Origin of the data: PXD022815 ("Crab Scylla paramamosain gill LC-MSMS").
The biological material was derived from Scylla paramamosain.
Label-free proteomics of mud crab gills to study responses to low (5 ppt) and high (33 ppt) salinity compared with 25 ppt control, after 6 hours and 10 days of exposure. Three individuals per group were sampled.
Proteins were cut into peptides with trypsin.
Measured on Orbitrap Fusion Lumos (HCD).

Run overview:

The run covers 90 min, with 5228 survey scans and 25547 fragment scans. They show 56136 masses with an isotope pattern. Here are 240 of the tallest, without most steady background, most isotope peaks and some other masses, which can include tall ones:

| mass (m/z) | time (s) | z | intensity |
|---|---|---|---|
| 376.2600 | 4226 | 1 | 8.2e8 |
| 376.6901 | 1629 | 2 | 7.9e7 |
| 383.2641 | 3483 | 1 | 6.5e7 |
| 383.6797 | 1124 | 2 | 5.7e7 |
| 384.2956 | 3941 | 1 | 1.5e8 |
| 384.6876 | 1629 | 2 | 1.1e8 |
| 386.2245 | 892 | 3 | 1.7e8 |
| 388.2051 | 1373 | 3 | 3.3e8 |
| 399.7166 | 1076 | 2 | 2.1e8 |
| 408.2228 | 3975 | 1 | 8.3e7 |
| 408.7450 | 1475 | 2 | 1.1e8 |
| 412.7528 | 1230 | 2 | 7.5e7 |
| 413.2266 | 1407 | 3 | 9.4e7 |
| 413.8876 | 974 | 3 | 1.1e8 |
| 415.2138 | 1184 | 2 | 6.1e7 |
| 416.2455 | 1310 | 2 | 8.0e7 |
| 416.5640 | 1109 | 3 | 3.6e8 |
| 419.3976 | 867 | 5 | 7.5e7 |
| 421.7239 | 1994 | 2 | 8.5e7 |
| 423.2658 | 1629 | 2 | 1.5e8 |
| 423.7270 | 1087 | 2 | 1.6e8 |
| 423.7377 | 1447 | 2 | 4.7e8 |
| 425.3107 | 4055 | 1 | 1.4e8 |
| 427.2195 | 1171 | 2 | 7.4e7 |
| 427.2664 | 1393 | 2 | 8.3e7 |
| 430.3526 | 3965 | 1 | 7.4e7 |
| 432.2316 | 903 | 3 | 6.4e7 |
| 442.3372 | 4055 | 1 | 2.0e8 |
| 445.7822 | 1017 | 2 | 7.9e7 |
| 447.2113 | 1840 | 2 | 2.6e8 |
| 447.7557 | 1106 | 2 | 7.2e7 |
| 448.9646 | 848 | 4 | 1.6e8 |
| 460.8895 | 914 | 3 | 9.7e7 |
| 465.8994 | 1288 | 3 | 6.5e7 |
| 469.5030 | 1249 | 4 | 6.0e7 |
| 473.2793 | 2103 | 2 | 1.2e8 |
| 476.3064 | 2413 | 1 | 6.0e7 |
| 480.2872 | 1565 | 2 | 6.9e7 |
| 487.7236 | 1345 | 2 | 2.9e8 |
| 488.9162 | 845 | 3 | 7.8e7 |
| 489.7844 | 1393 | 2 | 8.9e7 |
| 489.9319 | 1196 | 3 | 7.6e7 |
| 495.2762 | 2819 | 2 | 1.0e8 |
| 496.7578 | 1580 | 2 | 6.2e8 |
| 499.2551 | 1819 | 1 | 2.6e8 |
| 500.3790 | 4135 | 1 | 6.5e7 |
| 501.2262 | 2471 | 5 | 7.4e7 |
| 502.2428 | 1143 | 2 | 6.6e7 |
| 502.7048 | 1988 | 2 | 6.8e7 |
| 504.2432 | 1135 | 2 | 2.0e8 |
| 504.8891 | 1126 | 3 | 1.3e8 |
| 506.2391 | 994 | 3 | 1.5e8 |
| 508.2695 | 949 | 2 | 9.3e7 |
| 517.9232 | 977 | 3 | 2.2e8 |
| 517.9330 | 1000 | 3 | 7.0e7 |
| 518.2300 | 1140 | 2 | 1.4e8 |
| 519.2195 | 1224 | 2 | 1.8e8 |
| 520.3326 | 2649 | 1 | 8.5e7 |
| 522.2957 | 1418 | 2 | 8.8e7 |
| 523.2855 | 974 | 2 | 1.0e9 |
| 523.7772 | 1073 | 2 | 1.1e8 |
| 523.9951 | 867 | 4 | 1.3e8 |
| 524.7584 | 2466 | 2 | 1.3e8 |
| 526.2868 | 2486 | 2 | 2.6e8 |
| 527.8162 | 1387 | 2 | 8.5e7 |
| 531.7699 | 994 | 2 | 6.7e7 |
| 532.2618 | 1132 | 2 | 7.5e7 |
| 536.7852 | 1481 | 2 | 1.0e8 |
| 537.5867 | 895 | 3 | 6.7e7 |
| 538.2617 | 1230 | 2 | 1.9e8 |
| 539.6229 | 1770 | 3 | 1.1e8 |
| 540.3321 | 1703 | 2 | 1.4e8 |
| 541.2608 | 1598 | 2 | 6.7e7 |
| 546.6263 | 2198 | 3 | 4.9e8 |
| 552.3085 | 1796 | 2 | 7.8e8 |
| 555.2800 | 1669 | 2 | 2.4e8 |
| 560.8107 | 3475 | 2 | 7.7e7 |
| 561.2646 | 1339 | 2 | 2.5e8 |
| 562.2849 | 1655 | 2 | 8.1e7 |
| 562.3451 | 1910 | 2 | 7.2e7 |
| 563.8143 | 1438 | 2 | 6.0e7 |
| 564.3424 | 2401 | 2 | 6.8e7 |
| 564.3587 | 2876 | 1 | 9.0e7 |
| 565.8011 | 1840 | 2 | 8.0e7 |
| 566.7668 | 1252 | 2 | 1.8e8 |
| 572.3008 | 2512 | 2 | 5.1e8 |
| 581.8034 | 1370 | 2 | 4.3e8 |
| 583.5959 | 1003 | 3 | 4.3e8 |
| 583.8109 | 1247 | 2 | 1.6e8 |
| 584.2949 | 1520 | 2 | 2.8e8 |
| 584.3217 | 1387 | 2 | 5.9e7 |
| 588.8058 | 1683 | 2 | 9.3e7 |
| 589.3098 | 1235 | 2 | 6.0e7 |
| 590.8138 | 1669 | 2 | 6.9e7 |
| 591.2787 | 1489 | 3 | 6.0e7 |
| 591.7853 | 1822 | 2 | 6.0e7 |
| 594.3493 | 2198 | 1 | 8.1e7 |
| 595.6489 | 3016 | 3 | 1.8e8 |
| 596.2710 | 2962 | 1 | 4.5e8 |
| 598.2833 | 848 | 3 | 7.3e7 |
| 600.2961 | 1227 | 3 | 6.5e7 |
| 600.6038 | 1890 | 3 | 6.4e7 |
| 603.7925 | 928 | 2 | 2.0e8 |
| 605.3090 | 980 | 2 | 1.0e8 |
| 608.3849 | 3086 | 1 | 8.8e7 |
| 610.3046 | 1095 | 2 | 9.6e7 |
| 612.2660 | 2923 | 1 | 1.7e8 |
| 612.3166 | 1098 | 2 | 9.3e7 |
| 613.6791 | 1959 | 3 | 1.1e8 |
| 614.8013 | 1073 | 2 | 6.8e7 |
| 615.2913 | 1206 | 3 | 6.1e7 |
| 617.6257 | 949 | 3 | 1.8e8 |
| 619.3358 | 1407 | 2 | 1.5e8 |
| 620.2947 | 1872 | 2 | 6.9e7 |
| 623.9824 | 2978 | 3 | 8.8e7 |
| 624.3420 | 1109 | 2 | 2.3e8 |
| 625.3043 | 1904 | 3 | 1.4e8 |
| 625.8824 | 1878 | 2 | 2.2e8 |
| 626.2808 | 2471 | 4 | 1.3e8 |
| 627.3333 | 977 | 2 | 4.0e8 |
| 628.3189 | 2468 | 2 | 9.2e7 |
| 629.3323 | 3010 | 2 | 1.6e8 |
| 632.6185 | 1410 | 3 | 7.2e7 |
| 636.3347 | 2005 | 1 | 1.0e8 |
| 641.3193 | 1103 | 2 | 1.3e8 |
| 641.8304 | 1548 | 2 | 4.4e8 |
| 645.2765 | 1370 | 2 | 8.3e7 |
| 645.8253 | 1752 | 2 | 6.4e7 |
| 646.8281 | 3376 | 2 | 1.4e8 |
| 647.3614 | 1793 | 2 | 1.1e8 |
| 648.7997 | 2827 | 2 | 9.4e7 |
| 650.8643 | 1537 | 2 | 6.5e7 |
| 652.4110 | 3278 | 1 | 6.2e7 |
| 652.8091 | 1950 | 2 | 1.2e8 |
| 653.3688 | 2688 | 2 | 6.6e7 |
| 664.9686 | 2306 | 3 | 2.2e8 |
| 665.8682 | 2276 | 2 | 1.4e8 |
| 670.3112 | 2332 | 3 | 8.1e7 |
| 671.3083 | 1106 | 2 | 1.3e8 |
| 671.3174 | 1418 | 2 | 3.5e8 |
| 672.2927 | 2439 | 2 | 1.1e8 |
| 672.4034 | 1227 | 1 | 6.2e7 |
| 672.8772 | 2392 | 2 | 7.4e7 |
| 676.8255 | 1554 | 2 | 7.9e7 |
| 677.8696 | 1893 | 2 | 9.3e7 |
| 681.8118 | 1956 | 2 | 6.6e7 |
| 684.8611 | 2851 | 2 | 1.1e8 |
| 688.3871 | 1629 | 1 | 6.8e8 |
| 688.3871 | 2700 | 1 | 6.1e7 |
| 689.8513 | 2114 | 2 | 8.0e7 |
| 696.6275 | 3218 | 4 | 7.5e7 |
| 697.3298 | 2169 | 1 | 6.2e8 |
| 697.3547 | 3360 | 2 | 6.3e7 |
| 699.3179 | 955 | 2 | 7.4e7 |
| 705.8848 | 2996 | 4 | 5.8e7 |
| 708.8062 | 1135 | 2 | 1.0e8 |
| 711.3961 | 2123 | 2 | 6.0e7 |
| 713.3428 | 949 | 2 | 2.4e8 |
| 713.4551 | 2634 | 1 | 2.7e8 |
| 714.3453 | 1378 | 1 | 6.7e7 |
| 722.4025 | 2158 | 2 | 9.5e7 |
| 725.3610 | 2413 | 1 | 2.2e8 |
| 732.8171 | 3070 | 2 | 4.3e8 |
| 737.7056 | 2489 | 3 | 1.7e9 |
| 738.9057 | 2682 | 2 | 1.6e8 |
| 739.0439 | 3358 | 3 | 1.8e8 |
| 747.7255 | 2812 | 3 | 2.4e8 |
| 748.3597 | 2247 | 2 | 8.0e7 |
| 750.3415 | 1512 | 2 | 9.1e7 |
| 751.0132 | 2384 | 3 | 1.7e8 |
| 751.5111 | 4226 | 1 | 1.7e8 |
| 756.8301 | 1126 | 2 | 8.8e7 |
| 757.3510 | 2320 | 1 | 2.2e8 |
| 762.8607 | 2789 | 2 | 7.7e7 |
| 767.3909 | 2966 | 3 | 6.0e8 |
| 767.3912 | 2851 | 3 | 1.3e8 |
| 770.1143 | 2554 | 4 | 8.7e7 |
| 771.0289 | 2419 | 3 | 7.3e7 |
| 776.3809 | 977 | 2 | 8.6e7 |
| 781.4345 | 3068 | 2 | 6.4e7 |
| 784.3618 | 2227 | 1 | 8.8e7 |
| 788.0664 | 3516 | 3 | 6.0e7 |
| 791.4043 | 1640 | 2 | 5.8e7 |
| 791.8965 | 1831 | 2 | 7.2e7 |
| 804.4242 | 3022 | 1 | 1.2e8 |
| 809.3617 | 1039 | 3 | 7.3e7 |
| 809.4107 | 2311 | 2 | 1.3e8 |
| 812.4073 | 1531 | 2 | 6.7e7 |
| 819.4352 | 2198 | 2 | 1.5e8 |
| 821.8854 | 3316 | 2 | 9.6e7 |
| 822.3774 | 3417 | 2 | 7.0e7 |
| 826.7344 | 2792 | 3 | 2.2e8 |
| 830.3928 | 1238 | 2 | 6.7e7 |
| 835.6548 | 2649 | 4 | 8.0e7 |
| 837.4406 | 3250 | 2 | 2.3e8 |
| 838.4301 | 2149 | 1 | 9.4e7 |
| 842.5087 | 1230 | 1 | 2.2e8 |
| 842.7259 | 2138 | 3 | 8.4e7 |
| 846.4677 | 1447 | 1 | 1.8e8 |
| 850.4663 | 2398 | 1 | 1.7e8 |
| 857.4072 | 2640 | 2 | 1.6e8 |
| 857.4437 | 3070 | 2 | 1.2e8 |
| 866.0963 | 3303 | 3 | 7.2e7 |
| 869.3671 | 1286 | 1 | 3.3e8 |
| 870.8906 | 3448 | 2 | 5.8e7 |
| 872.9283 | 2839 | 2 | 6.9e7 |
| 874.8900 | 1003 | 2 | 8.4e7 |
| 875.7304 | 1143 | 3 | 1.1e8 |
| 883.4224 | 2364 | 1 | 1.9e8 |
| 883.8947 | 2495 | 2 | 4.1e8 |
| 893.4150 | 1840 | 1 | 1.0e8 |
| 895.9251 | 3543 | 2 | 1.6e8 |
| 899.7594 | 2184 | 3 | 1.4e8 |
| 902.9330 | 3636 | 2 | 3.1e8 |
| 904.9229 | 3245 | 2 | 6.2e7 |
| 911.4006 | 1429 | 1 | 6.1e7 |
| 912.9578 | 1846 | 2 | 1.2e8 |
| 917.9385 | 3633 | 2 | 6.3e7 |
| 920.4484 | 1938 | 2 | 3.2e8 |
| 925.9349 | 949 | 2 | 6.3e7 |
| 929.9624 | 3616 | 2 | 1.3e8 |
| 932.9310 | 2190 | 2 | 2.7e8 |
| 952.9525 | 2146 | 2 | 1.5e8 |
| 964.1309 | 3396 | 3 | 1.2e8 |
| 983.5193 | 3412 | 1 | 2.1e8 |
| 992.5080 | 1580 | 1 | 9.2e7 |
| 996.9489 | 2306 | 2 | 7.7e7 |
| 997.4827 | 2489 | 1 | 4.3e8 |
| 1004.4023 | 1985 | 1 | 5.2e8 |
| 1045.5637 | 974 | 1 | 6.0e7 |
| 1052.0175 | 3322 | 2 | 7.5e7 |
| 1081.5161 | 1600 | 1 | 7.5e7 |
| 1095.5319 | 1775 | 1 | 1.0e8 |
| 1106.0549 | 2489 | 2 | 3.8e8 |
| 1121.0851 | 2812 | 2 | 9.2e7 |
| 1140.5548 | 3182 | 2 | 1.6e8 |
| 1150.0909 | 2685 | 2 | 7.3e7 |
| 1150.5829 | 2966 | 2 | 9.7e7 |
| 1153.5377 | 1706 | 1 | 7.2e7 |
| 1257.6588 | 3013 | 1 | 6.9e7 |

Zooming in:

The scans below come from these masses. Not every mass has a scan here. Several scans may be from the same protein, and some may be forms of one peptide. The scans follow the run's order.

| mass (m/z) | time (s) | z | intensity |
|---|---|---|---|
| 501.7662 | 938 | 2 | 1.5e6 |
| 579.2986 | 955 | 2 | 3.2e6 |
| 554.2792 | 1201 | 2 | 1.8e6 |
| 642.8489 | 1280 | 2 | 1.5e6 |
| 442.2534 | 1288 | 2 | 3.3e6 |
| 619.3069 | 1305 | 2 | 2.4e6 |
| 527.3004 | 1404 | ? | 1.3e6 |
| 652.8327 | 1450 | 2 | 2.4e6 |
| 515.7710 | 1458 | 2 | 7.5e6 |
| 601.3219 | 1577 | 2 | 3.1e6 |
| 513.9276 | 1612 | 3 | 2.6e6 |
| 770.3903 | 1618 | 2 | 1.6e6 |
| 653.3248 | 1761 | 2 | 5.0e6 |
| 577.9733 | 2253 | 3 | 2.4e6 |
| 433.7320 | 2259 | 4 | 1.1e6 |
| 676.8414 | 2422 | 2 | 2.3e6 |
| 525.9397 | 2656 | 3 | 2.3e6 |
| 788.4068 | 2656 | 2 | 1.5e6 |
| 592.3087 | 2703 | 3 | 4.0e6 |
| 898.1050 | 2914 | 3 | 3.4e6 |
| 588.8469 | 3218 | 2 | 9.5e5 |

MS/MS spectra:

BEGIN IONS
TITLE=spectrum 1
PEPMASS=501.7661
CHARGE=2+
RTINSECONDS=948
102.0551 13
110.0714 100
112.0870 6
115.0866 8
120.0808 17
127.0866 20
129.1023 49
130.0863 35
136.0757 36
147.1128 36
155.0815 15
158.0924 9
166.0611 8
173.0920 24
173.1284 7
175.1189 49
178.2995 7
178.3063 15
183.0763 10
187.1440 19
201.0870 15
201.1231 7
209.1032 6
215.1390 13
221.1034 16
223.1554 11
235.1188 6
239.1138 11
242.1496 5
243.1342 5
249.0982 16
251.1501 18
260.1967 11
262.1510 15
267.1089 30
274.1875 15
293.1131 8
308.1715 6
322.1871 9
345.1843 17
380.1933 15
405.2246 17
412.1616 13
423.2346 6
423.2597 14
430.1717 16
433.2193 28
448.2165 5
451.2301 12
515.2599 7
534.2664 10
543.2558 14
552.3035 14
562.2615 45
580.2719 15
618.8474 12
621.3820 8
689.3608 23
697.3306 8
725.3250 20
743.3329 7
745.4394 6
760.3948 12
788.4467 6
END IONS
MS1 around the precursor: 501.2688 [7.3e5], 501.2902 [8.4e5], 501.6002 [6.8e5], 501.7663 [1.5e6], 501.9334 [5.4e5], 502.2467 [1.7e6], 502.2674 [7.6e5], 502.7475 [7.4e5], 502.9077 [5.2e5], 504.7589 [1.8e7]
Potential peptides:
  EALHEYLK | 0.99
Assignments: 102.0551 is a1, 110.0714 is H immonium, 129.1023 is y1-H2O, 130.0863 is y1-NH3, 136.0757 is Y immonium, 147.1128 is y1, 173.0920 is a2, 183.0763 is b2-H2O, 201.0870 is b2, 223.1554 is LH-CO internal, 239.1138 is HE-CO internal, 249.0982 is HE-H2O internal, 251.1501 is LH internal, 260.1967 is y2, 267.1089 is HE internal, 293.1131 is EY internal, 322.1871 is ALH internal, 345.1843 is y5++, 380.1933 is LHE internal, 412.1616 is HEY-H2O internal, 423.2346 is a4, 423.2597 is y3, 430.1717 is HEY internal, 433.2193 is b4-H2O, 451.2301 is b4, 543.2558 is LHEY internal, 552.3035 is y4, 562.2615 is b5-H2O, 580.2719 is b5, 689.3608 is y5, 725.3250 is b6-H2O, 743.3329 is b6

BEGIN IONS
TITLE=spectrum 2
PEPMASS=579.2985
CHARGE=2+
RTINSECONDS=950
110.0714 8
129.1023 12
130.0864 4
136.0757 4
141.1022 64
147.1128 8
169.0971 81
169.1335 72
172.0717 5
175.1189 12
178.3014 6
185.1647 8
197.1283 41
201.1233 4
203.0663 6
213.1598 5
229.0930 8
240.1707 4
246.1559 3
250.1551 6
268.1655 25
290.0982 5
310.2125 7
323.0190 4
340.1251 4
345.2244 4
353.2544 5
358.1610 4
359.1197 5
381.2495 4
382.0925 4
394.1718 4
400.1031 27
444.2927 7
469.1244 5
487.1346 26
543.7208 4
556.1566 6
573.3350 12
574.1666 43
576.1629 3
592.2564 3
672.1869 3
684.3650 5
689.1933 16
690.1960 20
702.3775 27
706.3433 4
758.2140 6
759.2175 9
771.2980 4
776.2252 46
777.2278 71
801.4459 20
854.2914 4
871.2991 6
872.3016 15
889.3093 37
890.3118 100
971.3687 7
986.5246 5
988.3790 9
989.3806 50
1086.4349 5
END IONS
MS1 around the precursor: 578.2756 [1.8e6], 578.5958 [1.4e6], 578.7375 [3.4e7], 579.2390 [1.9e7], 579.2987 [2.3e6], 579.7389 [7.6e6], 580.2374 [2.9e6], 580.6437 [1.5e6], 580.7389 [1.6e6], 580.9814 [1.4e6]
Potential peptides:
  GNGQVEEVVAR | 0.90
Assignments: 172.0717 is b2, 175.1189 is y1, 229.0930 is b3, 246.1559 is y2, 340.1251 is b4-NH3, 345.2244 is y3, 444.2927 is y4, 573.3350 is y5, 684.3650 is y6-H2O, 702.3775 is y6, 801.4459 is y7, 986.5246 is y9

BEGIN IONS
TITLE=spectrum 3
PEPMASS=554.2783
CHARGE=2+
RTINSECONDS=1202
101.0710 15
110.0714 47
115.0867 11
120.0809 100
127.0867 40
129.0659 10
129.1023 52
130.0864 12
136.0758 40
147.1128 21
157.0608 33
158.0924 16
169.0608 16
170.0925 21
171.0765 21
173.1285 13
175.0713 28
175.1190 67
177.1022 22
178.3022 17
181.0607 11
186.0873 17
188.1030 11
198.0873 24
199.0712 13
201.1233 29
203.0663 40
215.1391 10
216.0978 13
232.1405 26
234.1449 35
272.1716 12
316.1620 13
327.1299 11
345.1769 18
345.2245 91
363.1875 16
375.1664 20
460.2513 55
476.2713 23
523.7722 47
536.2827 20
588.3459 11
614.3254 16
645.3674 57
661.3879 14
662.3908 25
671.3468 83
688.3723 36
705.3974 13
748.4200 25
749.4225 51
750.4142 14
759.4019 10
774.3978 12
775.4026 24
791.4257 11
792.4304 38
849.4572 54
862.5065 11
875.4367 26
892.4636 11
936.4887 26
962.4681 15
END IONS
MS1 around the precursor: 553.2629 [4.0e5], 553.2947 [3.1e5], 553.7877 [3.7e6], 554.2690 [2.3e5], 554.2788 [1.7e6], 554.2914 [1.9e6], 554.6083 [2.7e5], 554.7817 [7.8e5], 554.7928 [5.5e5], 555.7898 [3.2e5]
Potential peptides: no confident match

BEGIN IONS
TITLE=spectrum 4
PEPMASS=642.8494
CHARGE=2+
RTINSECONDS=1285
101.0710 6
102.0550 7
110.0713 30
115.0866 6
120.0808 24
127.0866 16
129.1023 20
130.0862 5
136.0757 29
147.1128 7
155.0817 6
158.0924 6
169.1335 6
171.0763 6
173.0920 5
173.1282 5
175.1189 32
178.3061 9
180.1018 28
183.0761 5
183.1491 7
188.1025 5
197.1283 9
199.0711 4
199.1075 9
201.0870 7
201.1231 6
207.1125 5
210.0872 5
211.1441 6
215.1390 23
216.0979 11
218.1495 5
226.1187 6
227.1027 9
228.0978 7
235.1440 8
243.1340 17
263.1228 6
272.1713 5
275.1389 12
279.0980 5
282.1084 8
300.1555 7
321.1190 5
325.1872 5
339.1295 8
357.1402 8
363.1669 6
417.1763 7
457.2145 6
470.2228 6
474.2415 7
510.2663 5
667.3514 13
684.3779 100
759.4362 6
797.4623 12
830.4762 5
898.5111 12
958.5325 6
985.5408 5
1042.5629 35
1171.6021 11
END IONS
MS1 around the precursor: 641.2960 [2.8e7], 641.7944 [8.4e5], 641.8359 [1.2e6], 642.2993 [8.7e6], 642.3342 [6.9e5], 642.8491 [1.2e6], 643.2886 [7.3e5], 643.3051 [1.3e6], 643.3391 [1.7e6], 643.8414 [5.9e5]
Potential peptides:
  IEGSTIPINNAR | 0.99
Assignments: 102.0550 is E immonium, 158.0924 is y1-NH3, 175.1189 is y1, 183.1491 is IP-CO internal, 211.1441 is IP internal, 215.1390 is a2, 243.1340 is b2, 300.1555 is b3, 325.1872 is PIN internal, 457.2145 is y4-NH3, 470.2228 is b5-H2O, 474.2415 is y4, 510.2663 is PINNA internal, 667.3514 is y6-NH3, 684.3779 is y6, 797.4623 is y7, 898.5111 is y8, 985.5408 is y9, 1042.5629 is y10, 1171.6021 is y11

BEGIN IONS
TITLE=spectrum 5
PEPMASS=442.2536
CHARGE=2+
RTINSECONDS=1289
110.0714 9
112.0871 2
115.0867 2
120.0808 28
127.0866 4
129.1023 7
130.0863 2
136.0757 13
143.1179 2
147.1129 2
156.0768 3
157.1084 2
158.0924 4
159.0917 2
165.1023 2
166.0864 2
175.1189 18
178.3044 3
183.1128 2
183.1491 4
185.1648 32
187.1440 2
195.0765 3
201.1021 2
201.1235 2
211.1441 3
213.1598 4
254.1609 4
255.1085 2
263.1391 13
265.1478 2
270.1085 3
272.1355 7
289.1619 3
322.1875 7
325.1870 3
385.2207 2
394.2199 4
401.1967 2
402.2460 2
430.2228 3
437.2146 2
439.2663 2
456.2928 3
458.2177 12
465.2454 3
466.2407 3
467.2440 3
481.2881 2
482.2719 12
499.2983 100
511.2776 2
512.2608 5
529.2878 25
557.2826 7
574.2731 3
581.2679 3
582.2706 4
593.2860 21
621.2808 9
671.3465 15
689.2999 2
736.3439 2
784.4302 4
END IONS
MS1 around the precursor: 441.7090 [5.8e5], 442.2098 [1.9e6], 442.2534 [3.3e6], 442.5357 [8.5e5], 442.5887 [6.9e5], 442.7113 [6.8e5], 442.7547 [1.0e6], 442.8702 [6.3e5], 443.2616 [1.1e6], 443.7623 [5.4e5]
Potential peptides:
  VIGDPLNR | 0.99
Assignments: 112.0871 is R-NH3 immonium, 157.1084 is y1-H2O, 158.0924 is y1-NH3, 175.1189 is y1, 183.1491 is PL-CO internal, 185.1648 is a2, 211.1441 is PL internal, 213.1598 is b2, 270.1085 is GDP internal, 272.1355 is y2-NH3, 289.1619 is y2, 325.1870 is PLN internal, 385.2207 is y3-NH3, 402.2460 is y3, 481.2881 is y4-H2O, 482.2719 is y4-NH3, 499.2983 is y4, 671.3465 is y6, 784.4302 is y7

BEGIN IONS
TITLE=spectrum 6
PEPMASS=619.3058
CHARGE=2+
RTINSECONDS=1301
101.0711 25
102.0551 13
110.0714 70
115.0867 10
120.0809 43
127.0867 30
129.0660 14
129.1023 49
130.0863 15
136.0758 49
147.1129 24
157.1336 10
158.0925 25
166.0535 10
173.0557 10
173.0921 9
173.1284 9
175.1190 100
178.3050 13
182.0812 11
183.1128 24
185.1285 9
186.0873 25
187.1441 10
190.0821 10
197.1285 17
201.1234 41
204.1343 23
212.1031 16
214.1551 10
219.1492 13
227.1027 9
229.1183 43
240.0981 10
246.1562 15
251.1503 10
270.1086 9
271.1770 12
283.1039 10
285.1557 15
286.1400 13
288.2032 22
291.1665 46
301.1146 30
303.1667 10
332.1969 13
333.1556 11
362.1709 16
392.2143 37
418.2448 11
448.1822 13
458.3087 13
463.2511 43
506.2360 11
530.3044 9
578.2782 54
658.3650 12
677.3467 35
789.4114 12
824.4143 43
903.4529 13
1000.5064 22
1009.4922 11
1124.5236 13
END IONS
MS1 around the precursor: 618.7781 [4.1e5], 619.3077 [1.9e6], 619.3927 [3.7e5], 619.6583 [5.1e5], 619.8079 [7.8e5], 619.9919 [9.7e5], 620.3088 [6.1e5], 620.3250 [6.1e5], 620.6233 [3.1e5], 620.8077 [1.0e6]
Potential peptides:
  IDGQFVDATSGK | 0.99
Assignments: 101.0711 is Q immonium, 120.0809 is F immonium, 129.1023 is y1-H2O, 130.0863 is y1-NH3, 147.1129 is y1, 201.1234 is a2, 204.1343 is y2, 229.1183 is b2, 286.1400 is b3, 291.1665 is y3, 301.1146 is DGQ internal, 333.1556 is GQF internal, 362.1709 is FVD internal, 392.2143 is y4, 448.1822 is DGQF internal, 463.2511 is y5, 578.2782 is y6, 677.3467 is y7, 824.4143 is y8, 1009.4922 is y10, 1124.5236 is y11

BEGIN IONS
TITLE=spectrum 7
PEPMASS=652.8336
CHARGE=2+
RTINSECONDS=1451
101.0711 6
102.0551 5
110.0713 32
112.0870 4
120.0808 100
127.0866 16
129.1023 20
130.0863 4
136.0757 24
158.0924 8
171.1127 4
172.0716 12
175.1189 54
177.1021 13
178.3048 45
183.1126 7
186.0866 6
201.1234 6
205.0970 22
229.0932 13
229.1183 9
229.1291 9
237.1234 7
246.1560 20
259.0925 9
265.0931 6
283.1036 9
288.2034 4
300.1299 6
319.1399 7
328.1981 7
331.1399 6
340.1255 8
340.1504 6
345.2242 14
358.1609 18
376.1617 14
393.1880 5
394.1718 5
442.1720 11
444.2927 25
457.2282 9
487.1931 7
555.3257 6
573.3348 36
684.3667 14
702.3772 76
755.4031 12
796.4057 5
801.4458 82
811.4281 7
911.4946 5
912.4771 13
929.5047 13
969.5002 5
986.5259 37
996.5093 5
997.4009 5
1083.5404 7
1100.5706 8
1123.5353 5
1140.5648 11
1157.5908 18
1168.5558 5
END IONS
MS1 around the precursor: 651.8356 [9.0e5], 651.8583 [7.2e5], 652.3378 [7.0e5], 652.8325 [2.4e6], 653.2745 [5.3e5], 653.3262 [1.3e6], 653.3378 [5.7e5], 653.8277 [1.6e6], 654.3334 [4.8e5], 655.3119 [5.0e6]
Compared with scan 2, this peptide measures about 147.07 Da heavier. The peaks in common include scan 2's y1, y2, y3, y4, y5, y6, y7 and y9. Shifted by that mass: scan 2's b2 to 319.1399 (b3 here), b3 to 376.1617 (b4 here).
Potential peptides:
  FGNGQVEEVVAR | 0.99
Assignments: 101.0711 is Q immonium, 102.0551 is E immonium, 112.0870 is R-NH3 immonium, 120.0808 is F immonium, 158.0924 is y1-NH3, 171.1127 is VA internal, 172.0716 is GN internal, 175.1189 is y1, 177.1021 is a2, 186.0866 is GQ internal, 201.1234 is VE-CO internal, 205.0970 is b2, 229.0932 is GNG internal, 229.1183 is VE internal, 229.1291 is y2-NH3, 246.1560 is y2, 259.0925 is EE internal, 300.1299 is NGQ internal, 319.1399 is b3, 328.1981 is y3-NH3, 340.1504 is VEE-H2O internal, 345.2242 is y3, 358.1609 is VEE internal, 376.1617 is b4, 444.2927 is y4, 457.2282 is VEEV internal, 487.1931 is b5-NH3, 555.3257 is y5-H2O, 573.3348 is y5, 684.3667 is y6-H2O, 702.3772 is y6, 801.4458 is y7, 911.4946 is y8-H2O, 912.4771 is y8-NH3, 929.5047 is y8, 969.5002 is y9-NH3, 986.5259 is y9, 1083.5404 is y10-NH3, 1100.5706 is y10, 1140.5648 is y11-NH3, 1157.5908 is y11

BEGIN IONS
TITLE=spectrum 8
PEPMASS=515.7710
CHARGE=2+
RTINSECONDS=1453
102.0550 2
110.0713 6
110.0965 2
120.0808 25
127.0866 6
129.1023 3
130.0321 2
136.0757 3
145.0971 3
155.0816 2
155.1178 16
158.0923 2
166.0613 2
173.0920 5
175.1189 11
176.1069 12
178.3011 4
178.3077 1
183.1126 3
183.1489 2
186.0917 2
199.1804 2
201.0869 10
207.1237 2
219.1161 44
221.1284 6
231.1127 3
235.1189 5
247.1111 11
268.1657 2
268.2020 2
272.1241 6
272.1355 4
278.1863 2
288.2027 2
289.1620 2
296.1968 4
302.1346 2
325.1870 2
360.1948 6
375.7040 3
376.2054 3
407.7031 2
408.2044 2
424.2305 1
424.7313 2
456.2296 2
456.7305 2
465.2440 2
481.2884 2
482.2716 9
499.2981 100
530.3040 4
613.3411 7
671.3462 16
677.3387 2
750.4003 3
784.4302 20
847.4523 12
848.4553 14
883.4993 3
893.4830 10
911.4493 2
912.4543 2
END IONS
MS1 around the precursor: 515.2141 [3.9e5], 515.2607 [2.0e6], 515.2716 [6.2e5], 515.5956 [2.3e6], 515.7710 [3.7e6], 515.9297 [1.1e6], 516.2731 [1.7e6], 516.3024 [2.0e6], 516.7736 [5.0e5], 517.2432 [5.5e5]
Relative to scan 5, this peptide measures about 147.03 Da heavier. The peaks in common include scan 5's y1, y2, y4, y6 and y7. Shifted by that mass: scan 5's b2 to 360.1948 (b3 here).
Potential peptides:
  M[+15.9949]VIGDPLNR | 0.99
Assignments: 158.0923 is y1-NH3, 175.1189 is y1, 183.1126 is b2-CH4SO, 219.1161 is a2, 247.1111 is b2, 272.1355 is y2-NH3, 289.1620 is y2, 296.1968 is b3-CH4SO, 325.1870 is PLN internal, 360.1948 is b3, 481.2884 is y4-H2O, 482.2716 is y4-NH3, 499.2981 is y4, 671.3462 is y6, 784.4302 is y7, 883.4993 is y8

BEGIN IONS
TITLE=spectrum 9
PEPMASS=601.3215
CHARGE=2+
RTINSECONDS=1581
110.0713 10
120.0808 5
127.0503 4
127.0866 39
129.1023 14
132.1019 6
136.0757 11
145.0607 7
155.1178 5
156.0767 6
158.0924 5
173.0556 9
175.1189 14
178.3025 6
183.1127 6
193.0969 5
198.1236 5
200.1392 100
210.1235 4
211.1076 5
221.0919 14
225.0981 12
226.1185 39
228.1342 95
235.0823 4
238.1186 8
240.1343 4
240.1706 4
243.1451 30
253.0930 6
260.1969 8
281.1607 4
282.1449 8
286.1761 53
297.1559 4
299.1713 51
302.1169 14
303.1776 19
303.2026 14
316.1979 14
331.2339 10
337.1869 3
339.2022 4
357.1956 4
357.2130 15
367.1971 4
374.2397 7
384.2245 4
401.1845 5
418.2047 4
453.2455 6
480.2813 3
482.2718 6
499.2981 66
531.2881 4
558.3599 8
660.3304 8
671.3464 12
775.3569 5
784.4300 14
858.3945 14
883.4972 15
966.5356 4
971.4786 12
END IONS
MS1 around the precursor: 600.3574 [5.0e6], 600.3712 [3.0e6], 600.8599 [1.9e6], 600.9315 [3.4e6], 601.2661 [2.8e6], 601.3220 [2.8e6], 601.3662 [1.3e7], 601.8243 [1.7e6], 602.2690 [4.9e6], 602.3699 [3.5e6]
Compared with scan 8, this peptide measures about 171.10 Da heavier. Shared peaks include scan 8's y1, y4, y6, y7 and y8.
Potential peptides:
  K[+43.0058]M[+15.9949]VIGDPLNR | 0.85
Assignments: 158.0924 is y1-NH3, 175.1189 is y1, 302.1169 is b2-NH3, 401.1845 is b3-NH3, 482.2718 is y4-NH3, 499.2981 is y4, 671.3464 is y6, 784.4300 is y7, 883.4972 is y8, 966.5356 is y9-CH4SO

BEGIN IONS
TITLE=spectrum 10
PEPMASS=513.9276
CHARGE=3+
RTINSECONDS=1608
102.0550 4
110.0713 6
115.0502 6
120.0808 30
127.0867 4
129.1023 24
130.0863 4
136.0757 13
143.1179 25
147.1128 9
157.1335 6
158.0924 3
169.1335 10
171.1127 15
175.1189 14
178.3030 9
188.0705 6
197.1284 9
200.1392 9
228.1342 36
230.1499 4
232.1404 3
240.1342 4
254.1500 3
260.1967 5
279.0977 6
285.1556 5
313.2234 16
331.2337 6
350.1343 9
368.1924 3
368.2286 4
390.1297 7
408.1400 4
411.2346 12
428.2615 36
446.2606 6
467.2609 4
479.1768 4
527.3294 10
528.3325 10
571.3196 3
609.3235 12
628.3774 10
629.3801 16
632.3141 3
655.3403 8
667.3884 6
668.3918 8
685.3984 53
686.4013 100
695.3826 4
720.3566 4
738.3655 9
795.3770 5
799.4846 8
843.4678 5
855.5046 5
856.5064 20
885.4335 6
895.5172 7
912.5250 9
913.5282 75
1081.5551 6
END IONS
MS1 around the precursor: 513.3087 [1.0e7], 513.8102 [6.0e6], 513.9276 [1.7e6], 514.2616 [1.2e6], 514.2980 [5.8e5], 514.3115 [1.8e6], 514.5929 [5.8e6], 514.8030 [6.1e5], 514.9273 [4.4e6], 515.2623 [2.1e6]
Potential peptides:
  GGDTKPVFEYDAIK | 0.99
Assignments: 102.0550 is E immonium, 115.0502 is b2, 120.0808 is F immonium, 129.1023 is y1-H2O, 130.0863 is y1-NH3, 136.0757 is Y immonium, 147.1128 is y1, 260.1967 is y2, 313.2234 is y3-H2O, 331.2337 is y3, 446.2606 is y4, 609.3235 is y5, 655.3403 is b7, 720.3566 is y6-H2O, 738.3655 is y6, 885.4335 is y7, 1081.5551 is y9

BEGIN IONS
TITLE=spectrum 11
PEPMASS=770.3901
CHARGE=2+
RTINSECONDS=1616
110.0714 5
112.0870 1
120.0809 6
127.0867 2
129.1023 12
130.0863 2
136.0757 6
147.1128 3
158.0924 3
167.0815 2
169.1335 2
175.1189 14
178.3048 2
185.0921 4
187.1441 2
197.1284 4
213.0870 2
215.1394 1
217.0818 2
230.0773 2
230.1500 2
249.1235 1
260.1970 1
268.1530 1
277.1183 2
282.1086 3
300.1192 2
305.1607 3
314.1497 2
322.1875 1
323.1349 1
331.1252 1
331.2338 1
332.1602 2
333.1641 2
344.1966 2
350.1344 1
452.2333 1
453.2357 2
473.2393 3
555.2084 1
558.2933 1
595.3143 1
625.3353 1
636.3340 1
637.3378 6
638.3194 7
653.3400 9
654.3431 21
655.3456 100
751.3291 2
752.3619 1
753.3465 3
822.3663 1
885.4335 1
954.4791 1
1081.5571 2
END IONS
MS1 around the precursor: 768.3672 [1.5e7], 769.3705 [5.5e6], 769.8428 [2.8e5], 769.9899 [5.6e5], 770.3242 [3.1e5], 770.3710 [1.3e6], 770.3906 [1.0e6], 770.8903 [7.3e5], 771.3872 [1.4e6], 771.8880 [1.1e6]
Same neutral mass as scan 10, at another charge and at about the same time. Recurring here: that scan's b7, y1, y2, y3, y7 and y9.
Potential peptides:
  GGDTKPVFEYDAIK | 0.99
Assignments: 120.0809 is F immonium, 129.1023 is y1-H2O, 130.0863 is y1-NH3, 136.0757 is Y immonium, 147.1128 is y1, 169.1335 is PV-CO internal, 197.1284 is PV internal, 217.0818 is DT internal, 230.0773 is b3, 230.1500 is TK internal, 249.1235 is FE-CO internal, 260.1970 is y2, 277.1183 is FE internal, 331.1252 is b4, 331.2338 is y3, 344.1966 is PVF internal, 350.1344 is YDA internal, 473.2393 is PVFE internal, 555.2084 is FEYD internal, 638.3194 is b7-NH3, 655.3456 is b7, 751.3291 is PVFEYD internal, 885.4335 is y7, 1081.5571 is y9

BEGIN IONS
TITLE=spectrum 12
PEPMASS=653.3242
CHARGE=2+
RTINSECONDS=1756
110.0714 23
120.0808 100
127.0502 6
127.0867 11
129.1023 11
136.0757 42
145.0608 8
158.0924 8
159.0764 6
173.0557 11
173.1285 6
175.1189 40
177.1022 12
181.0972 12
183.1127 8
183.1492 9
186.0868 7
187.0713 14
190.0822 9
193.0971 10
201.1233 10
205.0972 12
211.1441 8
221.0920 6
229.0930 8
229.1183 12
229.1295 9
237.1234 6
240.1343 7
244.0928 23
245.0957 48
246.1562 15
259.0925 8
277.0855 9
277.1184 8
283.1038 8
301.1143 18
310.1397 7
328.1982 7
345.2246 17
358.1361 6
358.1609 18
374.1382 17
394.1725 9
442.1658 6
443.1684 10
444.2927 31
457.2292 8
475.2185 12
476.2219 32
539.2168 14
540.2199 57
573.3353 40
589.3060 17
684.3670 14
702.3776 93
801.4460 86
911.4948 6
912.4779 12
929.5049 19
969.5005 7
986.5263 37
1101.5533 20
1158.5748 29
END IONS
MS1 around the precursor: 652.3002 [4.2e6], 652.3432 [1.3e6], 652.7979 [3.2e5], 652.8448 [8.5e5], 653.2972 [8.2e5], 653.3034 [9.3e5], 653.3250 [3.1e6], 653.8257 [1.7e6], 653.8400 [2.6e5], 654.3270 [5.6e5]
Compared with scan 7, the neutral mass is about 0.98 Da heavier. Shared peaks include scan 7's y2, y3, y4, y5, y6, y7, y8 and y9. Moved by the same mass: scan 7's y10 to 1101.5533, y11 to 1158.5748.
Potential peptides:
  FGN[+0.9840]GQVEEVVAR | 0.99
Assignments: 120.0808 is F immonium, 145.0608 is GN[+0.9840]-CO internal, 158.0924 is y1-NH3, 173.0557 is GN[+0.9840] internal, 175.1189 is y1, 177.1022 is a2, 186.0868 is GQ internal, 201.1233 is VE-CO internal, 205.0972 is b2, 229.1183 is VE internal, 229.1295 is y2-NH3, 246.1562 is y2, 259.0925 is EE internal, 301.1143 is N[+0.9840]GQ internal, 328.1982 is y3-NH3, 345.2246 is y3, 358.1361 is GN[+0.9840]GQ internal, 358.1609 is VEE internal, 444.2927 is y4, 457.2292 is VEEV internal, 573.3353 is y5, 684.3670 is y6-H2O, 702.3776 is y6, 801.4460 is y7, 911.4948 is y8-H2O, 912.4779 is y8-NH3, 929.5049 is y8, 969.5005 is y9-NH3, 986.5263 is y9, 1101.5533 is y10, 1158.5748 is y11

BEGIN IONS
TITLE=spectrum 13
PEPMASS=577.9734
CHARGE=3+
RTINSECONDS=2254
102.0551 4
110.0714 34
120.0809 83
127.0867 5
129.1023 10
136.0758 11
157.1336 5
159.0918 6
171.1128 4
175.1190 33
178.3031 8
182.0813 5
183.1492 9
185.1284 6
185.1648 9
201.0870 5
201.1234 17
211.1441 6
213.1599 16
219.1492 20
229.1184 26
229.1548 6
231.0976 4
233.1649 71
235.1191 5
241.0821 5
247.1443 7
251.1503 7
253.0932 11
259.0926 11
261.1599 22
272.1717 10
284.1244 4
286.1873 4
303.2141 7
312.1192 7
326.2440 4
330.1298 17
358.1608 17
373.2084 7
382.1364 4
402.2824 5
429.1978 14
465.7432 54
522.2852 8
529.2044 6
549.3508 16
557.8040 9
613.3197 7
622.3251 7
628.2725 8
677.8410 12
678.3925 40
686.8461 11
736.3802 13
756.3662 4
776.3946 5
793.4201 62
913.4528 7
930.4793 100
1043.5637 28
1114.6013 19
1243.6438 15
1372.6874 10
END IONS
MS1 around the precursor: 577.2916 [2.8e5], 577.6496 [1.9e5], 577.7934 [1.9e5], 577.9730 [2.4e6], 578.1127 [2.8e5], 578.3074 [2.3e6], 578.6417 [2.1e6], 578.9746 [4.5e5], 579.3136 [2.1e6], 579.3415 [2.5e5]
Potential peptides:
  LFVEEAIHDEFVKR | 0.99
Assignments: 102.0551 is E immonium, 110.0714 is H immonium, 120.0809 is F immonium, 157.1336 is AI-CO internal, 175.1190 is y1, 185.1284 is AI internal, 201.0870 is EA internal, 201.1234 is VE-CO internal, 219.1492 is FV-CO internal, 229.1184 is VE internal, 231.0976 is EE-CO internal, 233.1649 is a2, 241.0821 is EE-H2O internal, 247.1443 is FV internal, 251.1503 is IH internal, 253.0932 is HD internal, 259.0926 is EE internal, 261.1599 is b2, 286.1873 is y2-NH3, 303.2141 is y2, 312.1192 is EEA-H2O internal, 330.1298 is EEA internal, 358.1608 is VEE internal, 382.1364 is HDE internal, 402.2824 is y3, 429.1978 is VEEA internal, 465.7432 is y7++, 522.2852 is y8++, 529.2044 is HDEF internal, 549.3508 is y4, 557.8040 is y9++, 613.3197 is y10-H2O++, 622.3251 is y10++, 677.8410 is y11-H2O++, 678.3925 is y5, 686.8461 is y11++, 736.3802 is y12++, 776.3946 is y6-NH3, 793.4201 is y6, 913.4528 is y7-NH3, 930.4793 is y7, 1043.5637 is y8, 1114.6013 is y9, 1243.6438 is y10, 1372.6874 is y11

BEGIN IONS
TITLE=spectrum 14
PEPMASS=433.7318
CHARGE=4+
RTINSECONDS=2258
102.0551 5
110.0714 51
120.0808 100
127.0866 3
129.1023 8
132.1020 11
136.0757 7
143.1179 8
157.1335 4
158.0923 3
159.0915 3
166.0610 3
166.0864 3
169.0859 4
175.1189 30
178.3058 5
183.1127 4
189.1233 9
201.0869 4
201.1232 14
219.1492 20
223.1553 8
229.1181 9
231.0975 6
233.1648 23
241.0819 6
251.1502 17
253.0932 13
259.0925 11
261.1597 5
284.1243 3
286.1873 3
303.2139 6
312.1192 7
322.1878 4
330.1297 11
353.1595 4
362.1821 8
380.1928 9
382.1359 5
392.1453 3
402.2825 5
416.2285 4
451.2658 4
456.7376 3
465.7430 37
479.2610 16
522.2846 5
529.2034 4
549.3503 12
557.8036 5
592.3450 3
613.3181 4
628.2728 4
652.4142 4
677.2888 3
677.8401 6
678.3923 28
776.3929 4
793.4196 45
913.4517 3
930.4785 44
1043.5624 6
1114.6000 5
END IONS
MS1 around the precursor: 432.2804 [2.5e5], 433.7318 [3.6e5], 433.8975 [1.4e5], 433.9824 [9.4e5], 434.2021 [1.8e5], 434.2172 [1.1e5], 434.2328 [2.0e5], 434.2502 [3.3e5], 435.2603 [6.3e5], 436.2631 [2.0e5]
The same neutral mass as scan 13, at another charge and at about the same time. The peaks in common include that scan's y5, y6, y7, y7++, y8, y8++, y9 and y9++.
Potential peptides:
  LFVEEAIHDEFVKR | 0.99
Assignments: 102.0551 is E immonium, 110.0714 is H immonium, 120.0808 is F immonium, 158.0923 is y1-NH3, 175.1189 is y1, 201.0869 is EA internal, 201.1232 is VE-CO internal, 223.1553 is IH-CO internal, 229.1181 is VE internal, 231.0975 is EE-CO internal, 233.1648 is a2, 241.0819 is EE-H2O internal, 251.1502 is IH internal, 253.0932 is HD internal, 259.0925 is EE internal, 261.1597 is b2, 286.1873 is y2-NH3, 303.2139 is y2, 312.1192 is EEA-H2O internal, 322.1878 is AIH internal, 330.1297 is EEA internal, 382.1359 is HDE internal, 392.1453 is DEF internal, 402.2825 is y3, 456.7376 is y7-H2O++, 465.7430 is y7++, 522.2846 is y8++, 529.2034 is HDEF internal, 549.3503 is y4, 557.8036 is y9++, 613.3181 is y10-H2O++, 677.8401 is y11-H2O++, 678.3923 is y5, 776.3929 is y6-NH3, 793.4196 is y6, 913.4517 is y7-NH3, 930.4785 is y7, 1043.5624 is y8, 1114.6000 is y9

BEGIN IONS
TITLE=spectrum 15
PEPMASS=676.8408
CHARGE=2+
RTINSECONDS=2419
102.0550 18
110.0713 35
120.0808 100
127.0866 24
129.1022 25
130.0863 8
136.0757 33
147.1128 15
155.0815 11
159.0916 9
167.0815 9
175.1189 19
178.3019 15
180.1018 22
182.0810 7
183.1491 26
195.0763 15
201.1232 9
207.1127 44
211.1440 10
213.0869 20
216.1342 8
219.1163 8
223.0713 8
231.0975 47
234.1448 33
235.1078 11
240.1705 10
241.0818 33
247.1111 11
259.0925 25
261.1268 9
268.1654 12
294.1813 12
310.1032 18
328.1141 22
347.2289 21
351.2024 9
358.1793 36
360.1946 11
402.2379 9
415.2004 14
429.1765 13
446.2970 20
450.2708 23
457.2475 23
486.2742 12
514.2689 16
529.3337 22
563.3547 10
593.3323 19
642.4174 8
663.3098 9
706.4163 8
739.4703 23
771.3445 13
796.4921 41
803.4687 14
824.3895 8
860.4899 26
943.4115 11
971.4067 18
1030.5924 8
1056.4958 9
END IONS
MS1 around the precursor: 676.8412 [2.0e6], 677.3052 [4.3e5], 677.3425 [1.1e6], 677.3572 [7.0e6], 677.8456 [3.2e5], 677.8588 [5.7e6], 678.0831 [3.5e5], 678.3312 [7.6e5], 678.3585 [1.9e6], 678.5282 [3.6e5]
Potential peptides:
  EESFGPIM[+15.9949]VISK | 0.99
Assignments: 102.0550 is a1, 120.0808 is F immonium, 129.1022 is y1-H2O, 130.0863 is y1-NH3, 147.1128 is y1, 216.1342 is y2-H2O, 231.0975 is a2, 234.1448 is y2, 241.0818 is b2-H2O, 259.0925 is b2, 268.1654 is GPI internal, 328.1141 is b3-H2O, 347.2289 is y3, 358.1793 is PIM[+15.9949] internal, 360.1946 is IM[+15.9949]V internal, 402.2379 is y7++, 415.2004 is GPIM[+15.9949] internal, 446.2970 is y4, 457.2475 is PIM[+15.9949]V internal, 529.3337 is y5-CH4SO, 593.3323 is y5, 642.4174 is y6-CH4SO, 706.4163 is y6, 739.4703 is y7-CH4SO, 796.4921 is y8-CH4SO, 803.4687 is y7, 860.4899 is y8, 1030.5924 is y10-CH4SO

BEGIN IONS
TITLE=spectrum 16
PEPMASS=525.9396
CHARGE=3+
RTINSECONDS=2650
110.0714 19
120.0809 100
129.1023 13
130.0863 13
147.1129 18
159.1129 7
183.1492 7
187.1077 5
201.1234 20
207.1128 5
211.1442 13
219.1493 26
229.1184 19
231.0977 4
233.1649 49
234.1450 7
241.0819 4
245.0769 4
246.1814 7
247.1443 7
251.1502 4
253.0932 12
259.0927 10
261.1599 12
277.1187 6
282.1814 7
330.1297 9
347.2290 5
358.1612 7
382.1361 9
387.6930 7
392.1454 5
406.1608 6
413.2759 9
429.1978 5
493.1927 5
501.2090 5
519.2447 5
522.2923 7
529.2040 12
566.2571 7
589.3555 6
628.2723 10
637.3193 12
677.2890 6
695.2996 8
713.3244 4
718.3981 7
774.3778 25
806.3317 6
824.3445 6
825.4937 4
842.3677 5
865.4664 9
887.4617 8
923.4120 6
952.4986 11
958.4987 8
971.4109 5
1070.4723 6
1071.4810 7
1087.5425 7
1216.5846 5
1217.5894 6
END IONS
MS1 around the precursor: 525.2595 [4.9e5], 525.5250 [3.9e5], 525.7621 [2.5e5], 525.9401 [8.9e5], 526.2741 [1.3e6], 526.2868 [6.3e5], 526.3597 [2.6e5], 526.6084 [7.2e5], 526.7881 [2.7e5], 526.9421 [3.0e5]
Relative to scan 14, the neutral mass is about 156.10 Da lighter. Recurring here: that scan's b2. Moved by the same mass: that scan's y2 to 147.1129 (y1 here), y3 to 246.1814 (y2 here), y5 to 522.2923 (y4 here), y6 to 637.3193 (y5 here), y7 to 774.3778 (y6 here).
Potential peptides:
  LFVEEAIHDEFVK | 0.99
Assignments: 110.0714 is H immonium, 120.0809 is F immonium, 129.1023 is y1-H2O, 130.0863 is y1-NH3, 147.1129 is y1, 201.1234 is VE-CO internal, 219.1493 is FV-CO internal, 229.1184 is VE internal, 231.0977 is EE-CO internal, 233.1649 is a2, 241.0819 is EE-H2O internal, 245.0769 is DE internal, 246.1814 is y2, 247.1443 is FV internal, 251.1502 is IH internal, 253.0932 is HD internal, 259.0927 is EE internal, 261.1599 is b2, 277.1187 is EF internal, 330.1297 is EEA internal, 358.1612 is VEE internal, 382.1361 is HDE internal, 387.6930 is y6++, 392.1454 is DEF internal, 429.1978 is VEEA internal, 522.2923 is y4, 529.2040 is HDEF internal, 637.3193 is y5, 774.3778 is y6, 887.4617 is y7, 958.4987 is y8, 1087.5425 is y9, 1216.5846 is y10, 1217.5894 is y10 13C

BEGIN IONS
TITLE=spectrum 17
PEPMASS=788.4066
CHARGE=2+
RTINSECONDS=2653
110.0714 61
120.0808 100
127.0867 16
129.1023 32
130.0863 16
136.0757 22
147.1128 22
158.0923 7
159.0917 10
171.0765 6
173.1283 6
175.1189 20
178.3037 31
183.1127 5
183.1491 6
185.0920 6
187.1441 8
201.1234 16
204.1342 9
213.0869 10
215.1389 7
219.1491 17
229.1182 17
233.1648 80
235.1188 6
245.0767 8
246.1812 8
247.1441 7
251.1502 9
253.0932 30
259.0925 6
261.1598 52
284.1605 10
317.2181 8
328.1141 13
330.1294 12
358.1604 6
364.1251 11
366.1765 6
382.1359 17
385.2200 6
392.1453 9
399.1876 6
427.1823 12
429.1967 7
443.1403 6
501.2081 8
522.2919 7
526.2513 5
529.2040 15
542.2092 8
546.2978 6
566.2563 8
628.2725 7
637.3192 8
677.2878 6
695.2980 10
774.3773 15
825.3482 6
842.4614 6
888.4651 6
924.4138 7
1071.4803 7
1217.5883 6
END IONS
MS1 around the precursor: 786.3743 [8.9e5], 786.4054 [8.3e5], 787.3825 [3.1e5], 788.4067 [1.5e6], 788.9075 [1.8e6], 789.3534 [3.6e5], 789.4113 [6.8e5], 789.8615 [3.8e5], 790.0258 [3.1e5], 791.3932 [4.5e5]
The same neutral mass as scan 16, at another charge and at about the same time. Shared peaks include that scan's b2, y1, y2, y4, y5 and y6.
Potential peptides:
  LFVEEAIHDEFVK | 0.99
Assignments: 110.0714 is H immonium, 120.0808 is F immonium, 129.1023 is y1-H2O, 130.0863 is y1-NH3, 147.1128 is y1, 233.1648 is a2, 246.1812 is y2, 261.1598 is b2, 330.1294 is EEA internal, 358.1604 is VEE internal, 364.1251 is HDE-H2O internal, 366.1765 is IHD internal, 382.1359 is HDE internal, 392.1453 is DEF internal, 429.1967 is VEEA internal, 522.2919 is y4, 529.2040 is HDEF internal, 637.3192 is y5, 774.3773 is y6

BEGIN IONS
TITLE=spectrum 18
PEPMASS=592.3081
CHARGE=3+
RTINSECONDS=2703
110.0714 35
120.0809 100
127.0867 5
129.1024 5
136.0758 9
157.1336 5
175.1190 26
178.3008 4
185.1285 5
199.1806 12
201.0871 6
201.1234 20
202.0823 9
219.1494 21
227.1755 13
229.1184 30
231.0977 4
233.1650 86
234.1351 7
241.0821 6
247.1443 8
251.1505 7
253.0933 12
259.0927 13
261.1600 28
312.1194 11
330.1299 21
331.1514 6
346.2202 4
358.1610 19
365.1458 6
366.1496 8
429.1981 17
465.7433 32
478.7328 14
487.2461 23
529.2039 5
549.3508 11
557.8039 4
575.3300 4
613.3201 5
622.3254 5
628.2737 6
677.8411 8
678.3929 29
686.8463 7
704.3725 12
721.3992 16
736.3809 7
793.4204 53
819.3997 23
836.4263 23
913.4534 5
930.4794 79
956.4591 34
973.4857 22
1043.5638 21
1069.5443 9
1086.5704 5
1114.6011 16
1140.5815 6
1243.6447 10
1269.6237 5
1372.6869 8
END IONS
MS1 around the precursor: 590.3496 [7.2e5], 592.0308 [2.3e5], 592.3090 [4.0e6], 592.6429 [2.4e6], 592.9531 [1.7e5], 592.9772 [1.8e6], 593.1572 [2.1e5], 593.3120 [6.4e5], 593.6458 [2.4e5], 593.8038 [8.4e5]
Potential peptides: no peptide assigned

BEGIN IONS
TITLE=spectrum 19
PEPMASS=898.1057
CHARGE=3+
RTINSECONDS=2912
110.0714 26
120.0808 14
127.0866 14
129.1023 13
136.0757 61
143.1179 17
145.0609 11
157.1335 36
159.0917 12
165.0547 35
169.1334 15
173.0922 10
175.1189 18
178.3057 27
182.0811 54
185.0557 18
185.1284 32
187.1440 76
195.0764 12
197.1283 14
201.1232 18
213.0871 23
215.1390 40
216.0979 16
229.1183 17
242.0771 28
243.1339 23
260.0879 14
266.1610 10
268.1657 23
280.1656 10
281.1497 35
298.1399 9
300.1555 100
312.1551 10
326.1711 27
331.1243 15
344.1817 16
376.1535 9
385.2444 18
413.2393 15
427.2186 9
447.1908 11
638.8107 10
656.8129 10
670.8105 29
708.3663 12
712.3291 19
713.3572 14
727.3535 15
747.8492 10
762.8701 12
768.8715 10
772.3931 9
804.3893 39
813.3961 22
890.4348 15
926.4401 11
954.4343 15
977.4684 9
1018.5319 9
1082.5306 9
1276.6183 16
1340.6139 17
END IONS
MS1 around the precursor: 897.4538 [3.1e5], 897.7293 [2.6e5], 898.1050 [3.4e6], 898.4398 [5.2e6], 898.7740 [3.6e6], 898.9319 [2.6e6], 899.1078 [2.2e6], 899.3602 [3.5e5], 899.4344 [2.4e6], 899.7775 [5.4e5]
Potential peptides:
  LADLM[+15.9949]EQHKEELATIETIDSGAVY | 0.90
Assignments: 110.0714 is H immonium, 136.0757 is Y immonium, 157.1335 is a2, 182.0811 is y1, 185.1284 is b2, 216.0979 is SGA internal, 242.0771 is DSG-H2O internal, 260.0879 is DSG internal, 281.1497 is y2, 300.1555 is b3, 326.1711 is TIE-H2O internal, 331.1243 is DSGA internal, 344.1817 is TIE internal, 376.1535 is DLM[+15.9949] internal, 385.2444 is a4, 413.2393 is b4, 447.1908 is ADLM[+15.9949] internal, 670.8105 is b11++, 727.3535 is b12++, 762.8701 is b13++, 804.3893 is b14-H2O++, 813.3961 is b14++, 890.4348 is b8-CH4SO, 926.4401 is a8, 954.4343 is b8, 1018.5319 is b9-CH4SO, 1082.5306 is b9, 1276.6183 is b11-CH4SO, 1340.6139 is b11

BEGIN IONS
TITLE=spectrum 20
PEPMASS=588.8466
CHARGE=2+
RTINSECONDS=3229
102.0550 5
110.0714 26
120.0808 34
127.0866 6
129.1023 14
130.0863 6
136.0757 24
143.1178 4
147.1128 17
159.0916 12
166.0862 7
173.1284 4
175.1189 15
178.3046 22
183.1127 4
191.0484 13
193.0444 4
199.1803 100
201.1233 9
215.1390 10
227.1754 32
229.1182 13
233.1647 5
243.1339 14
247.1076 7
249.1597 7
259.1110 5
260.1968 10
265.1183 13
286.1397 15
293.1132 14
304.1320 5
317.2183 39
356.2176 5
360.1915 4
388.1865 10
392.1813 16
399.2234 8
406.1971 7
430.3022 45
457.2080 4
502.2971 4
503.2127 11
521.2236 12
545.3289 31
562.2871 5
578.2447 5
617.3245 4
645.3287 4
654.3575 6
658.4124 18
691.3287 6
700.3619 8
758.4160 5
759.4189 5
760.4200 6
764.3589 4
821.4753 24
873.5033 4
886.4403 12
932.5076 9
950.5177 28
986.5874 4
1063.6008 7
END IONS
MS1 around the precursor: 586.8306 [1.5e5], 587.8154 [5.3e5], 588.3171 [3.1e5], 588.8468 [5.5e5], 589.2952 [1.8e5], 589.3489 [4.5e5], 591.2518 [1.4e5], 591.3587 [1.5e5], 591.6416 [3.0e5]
Potential peptides:
  LLEYIDIGLK | 0.99
Assignments: 102.0550 is E immonium, 129.1023 is y1-H2O, 130.0863 is y1-NH3, 136.0757 is Y immonium, 147.1128 is y1, 199.1803 is a2, 201.1233 is ID-CO internal, 215.1390 is LE-CO internal, 227.1754 is b2, 229.1182 is ID internal, 243.1339 is LE internal, 260.1968 is y2, 265.1183 is EY-CO internal, 286.1397 is DIG internal, 293.1132 is EY internal, 317.2183 is y3, 356.2176 is b3, 388.1865 is LEY-H2O internal, 392.1813 is YID internal, 399.2234 is IDIG internal, 406.1971 is LEY internal, 430.3022 is y4, 521.2236 is EYID internal, 545.3289 is y5, 658.4124 is y6, 821.4753 is y7, 932.5076 is y8-H2O, 950.5177 is y8, 1063.6008 is y9

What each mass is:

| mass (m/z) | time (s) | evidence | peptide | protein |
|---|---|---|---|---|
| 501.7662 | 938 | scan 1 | EALHEYLK | formyltetrahydrofolate dehydrogenase (A0AAW0THQ8) |
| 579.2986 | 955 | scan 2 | GNGQVEEVVAR | formyltetrahydrofolate dehydrogenase (A0AAW0THQ8) |
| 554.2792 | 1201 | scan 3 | unknown | - |
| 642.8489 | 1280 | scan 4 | IEGSTIPINNAR | formyltetrahydrofolate dehydrogenase (A0AAW0THQ8) |
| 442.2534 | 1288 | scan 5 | VIGDPLNR | formyltetrahydrofolate dehydrogenase (A0AAW0THQ8) |
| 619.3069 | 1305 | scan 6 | IDGQFVDATSGK | formyltetrahydrofolate dehydrogenase (A0AAW0THQ8) |
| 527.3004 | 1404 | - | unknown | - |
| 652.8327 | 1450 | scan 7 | FGNGQVEEVVAR | formyltetrahydrofolate dehydrogenase (A0AAW0THQ8) |
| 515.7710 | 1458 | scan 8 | M[+15.9949]VIGDPLNR | formyltetrahydrofolate dehydrogenase (A0AAW0THQ8) |
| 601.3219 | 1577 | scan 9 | K[+43.0058]M[+15.9949]VIGDPLNR | formyltetrahydrofolate dehydrogenase (A0AAW0THQ8) |
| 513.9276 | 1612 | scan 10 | GGDTKPVFEYDAIK | formyltetrahydrofolate dehydrogenase (A0AAW0THQ8) |
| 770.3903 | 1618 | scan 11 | GGDTKPVFEYDAIK | formyltetrahydrofolate dehydrogenase (A0AAW0THQ8) |
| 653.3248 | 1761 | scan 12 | FGN[+0.9840]GQVEEVVAR | formyltetrahydrofolate dehydrogenase (A0AAW0THQ8) |
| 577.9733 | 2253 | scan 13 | LFVEEAIHDEFVKR | formyltetrahydrofolate dehydrogenase (A0AAW0THQ8) |
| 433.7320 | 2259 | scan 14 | LFVEEAIHDEFVKR | formyltetrahydrofolate dehydrogenase (A0AAW0THQ8) |
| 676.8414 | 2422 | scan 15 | EESFGPIM[+15.9949]VISK | formyltetrahydrofolate dehydrogenase (A0AAW0THQ8) |
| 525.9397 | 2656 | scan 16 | LFVEEAIHDEFVK | formyltetrahydrofolate dehydrogenase (A0AAW0THQ8) |
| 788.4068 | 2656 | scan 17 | LFVEEAIHDEFVK | formyltetrahydrofolate dehydrogenase (A0AAW0THQ8) |
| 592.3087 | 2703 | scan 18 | unknown | - |
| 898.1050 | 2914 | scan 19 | LADLM[+15.9949]EQHKEELATIETIDSGAVY | formyltetrahydrofolate dehydrogenase (A0AAW0THQ8) |
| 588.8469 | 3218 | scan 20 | LLEYIDIGLK | formyltetrahydrofolate dehydrogenase (A0AAW0THQ8) |

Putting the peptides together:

- Scans 1, 2, 4, 5, 6, 7, 8, 9, 10, 11, 12, 13, 14, 15, 16, 17, 19 and 20: 14 peptides of formyltetrahydrofolate dehydrogenase (O3P69_018098, A0AAW0THQ8). These scans cover residues 448-461, 477-488, 543-566, 591-602, 764-777, 784-793, 809-818, 854-877 and 938-945 of its 953 residues.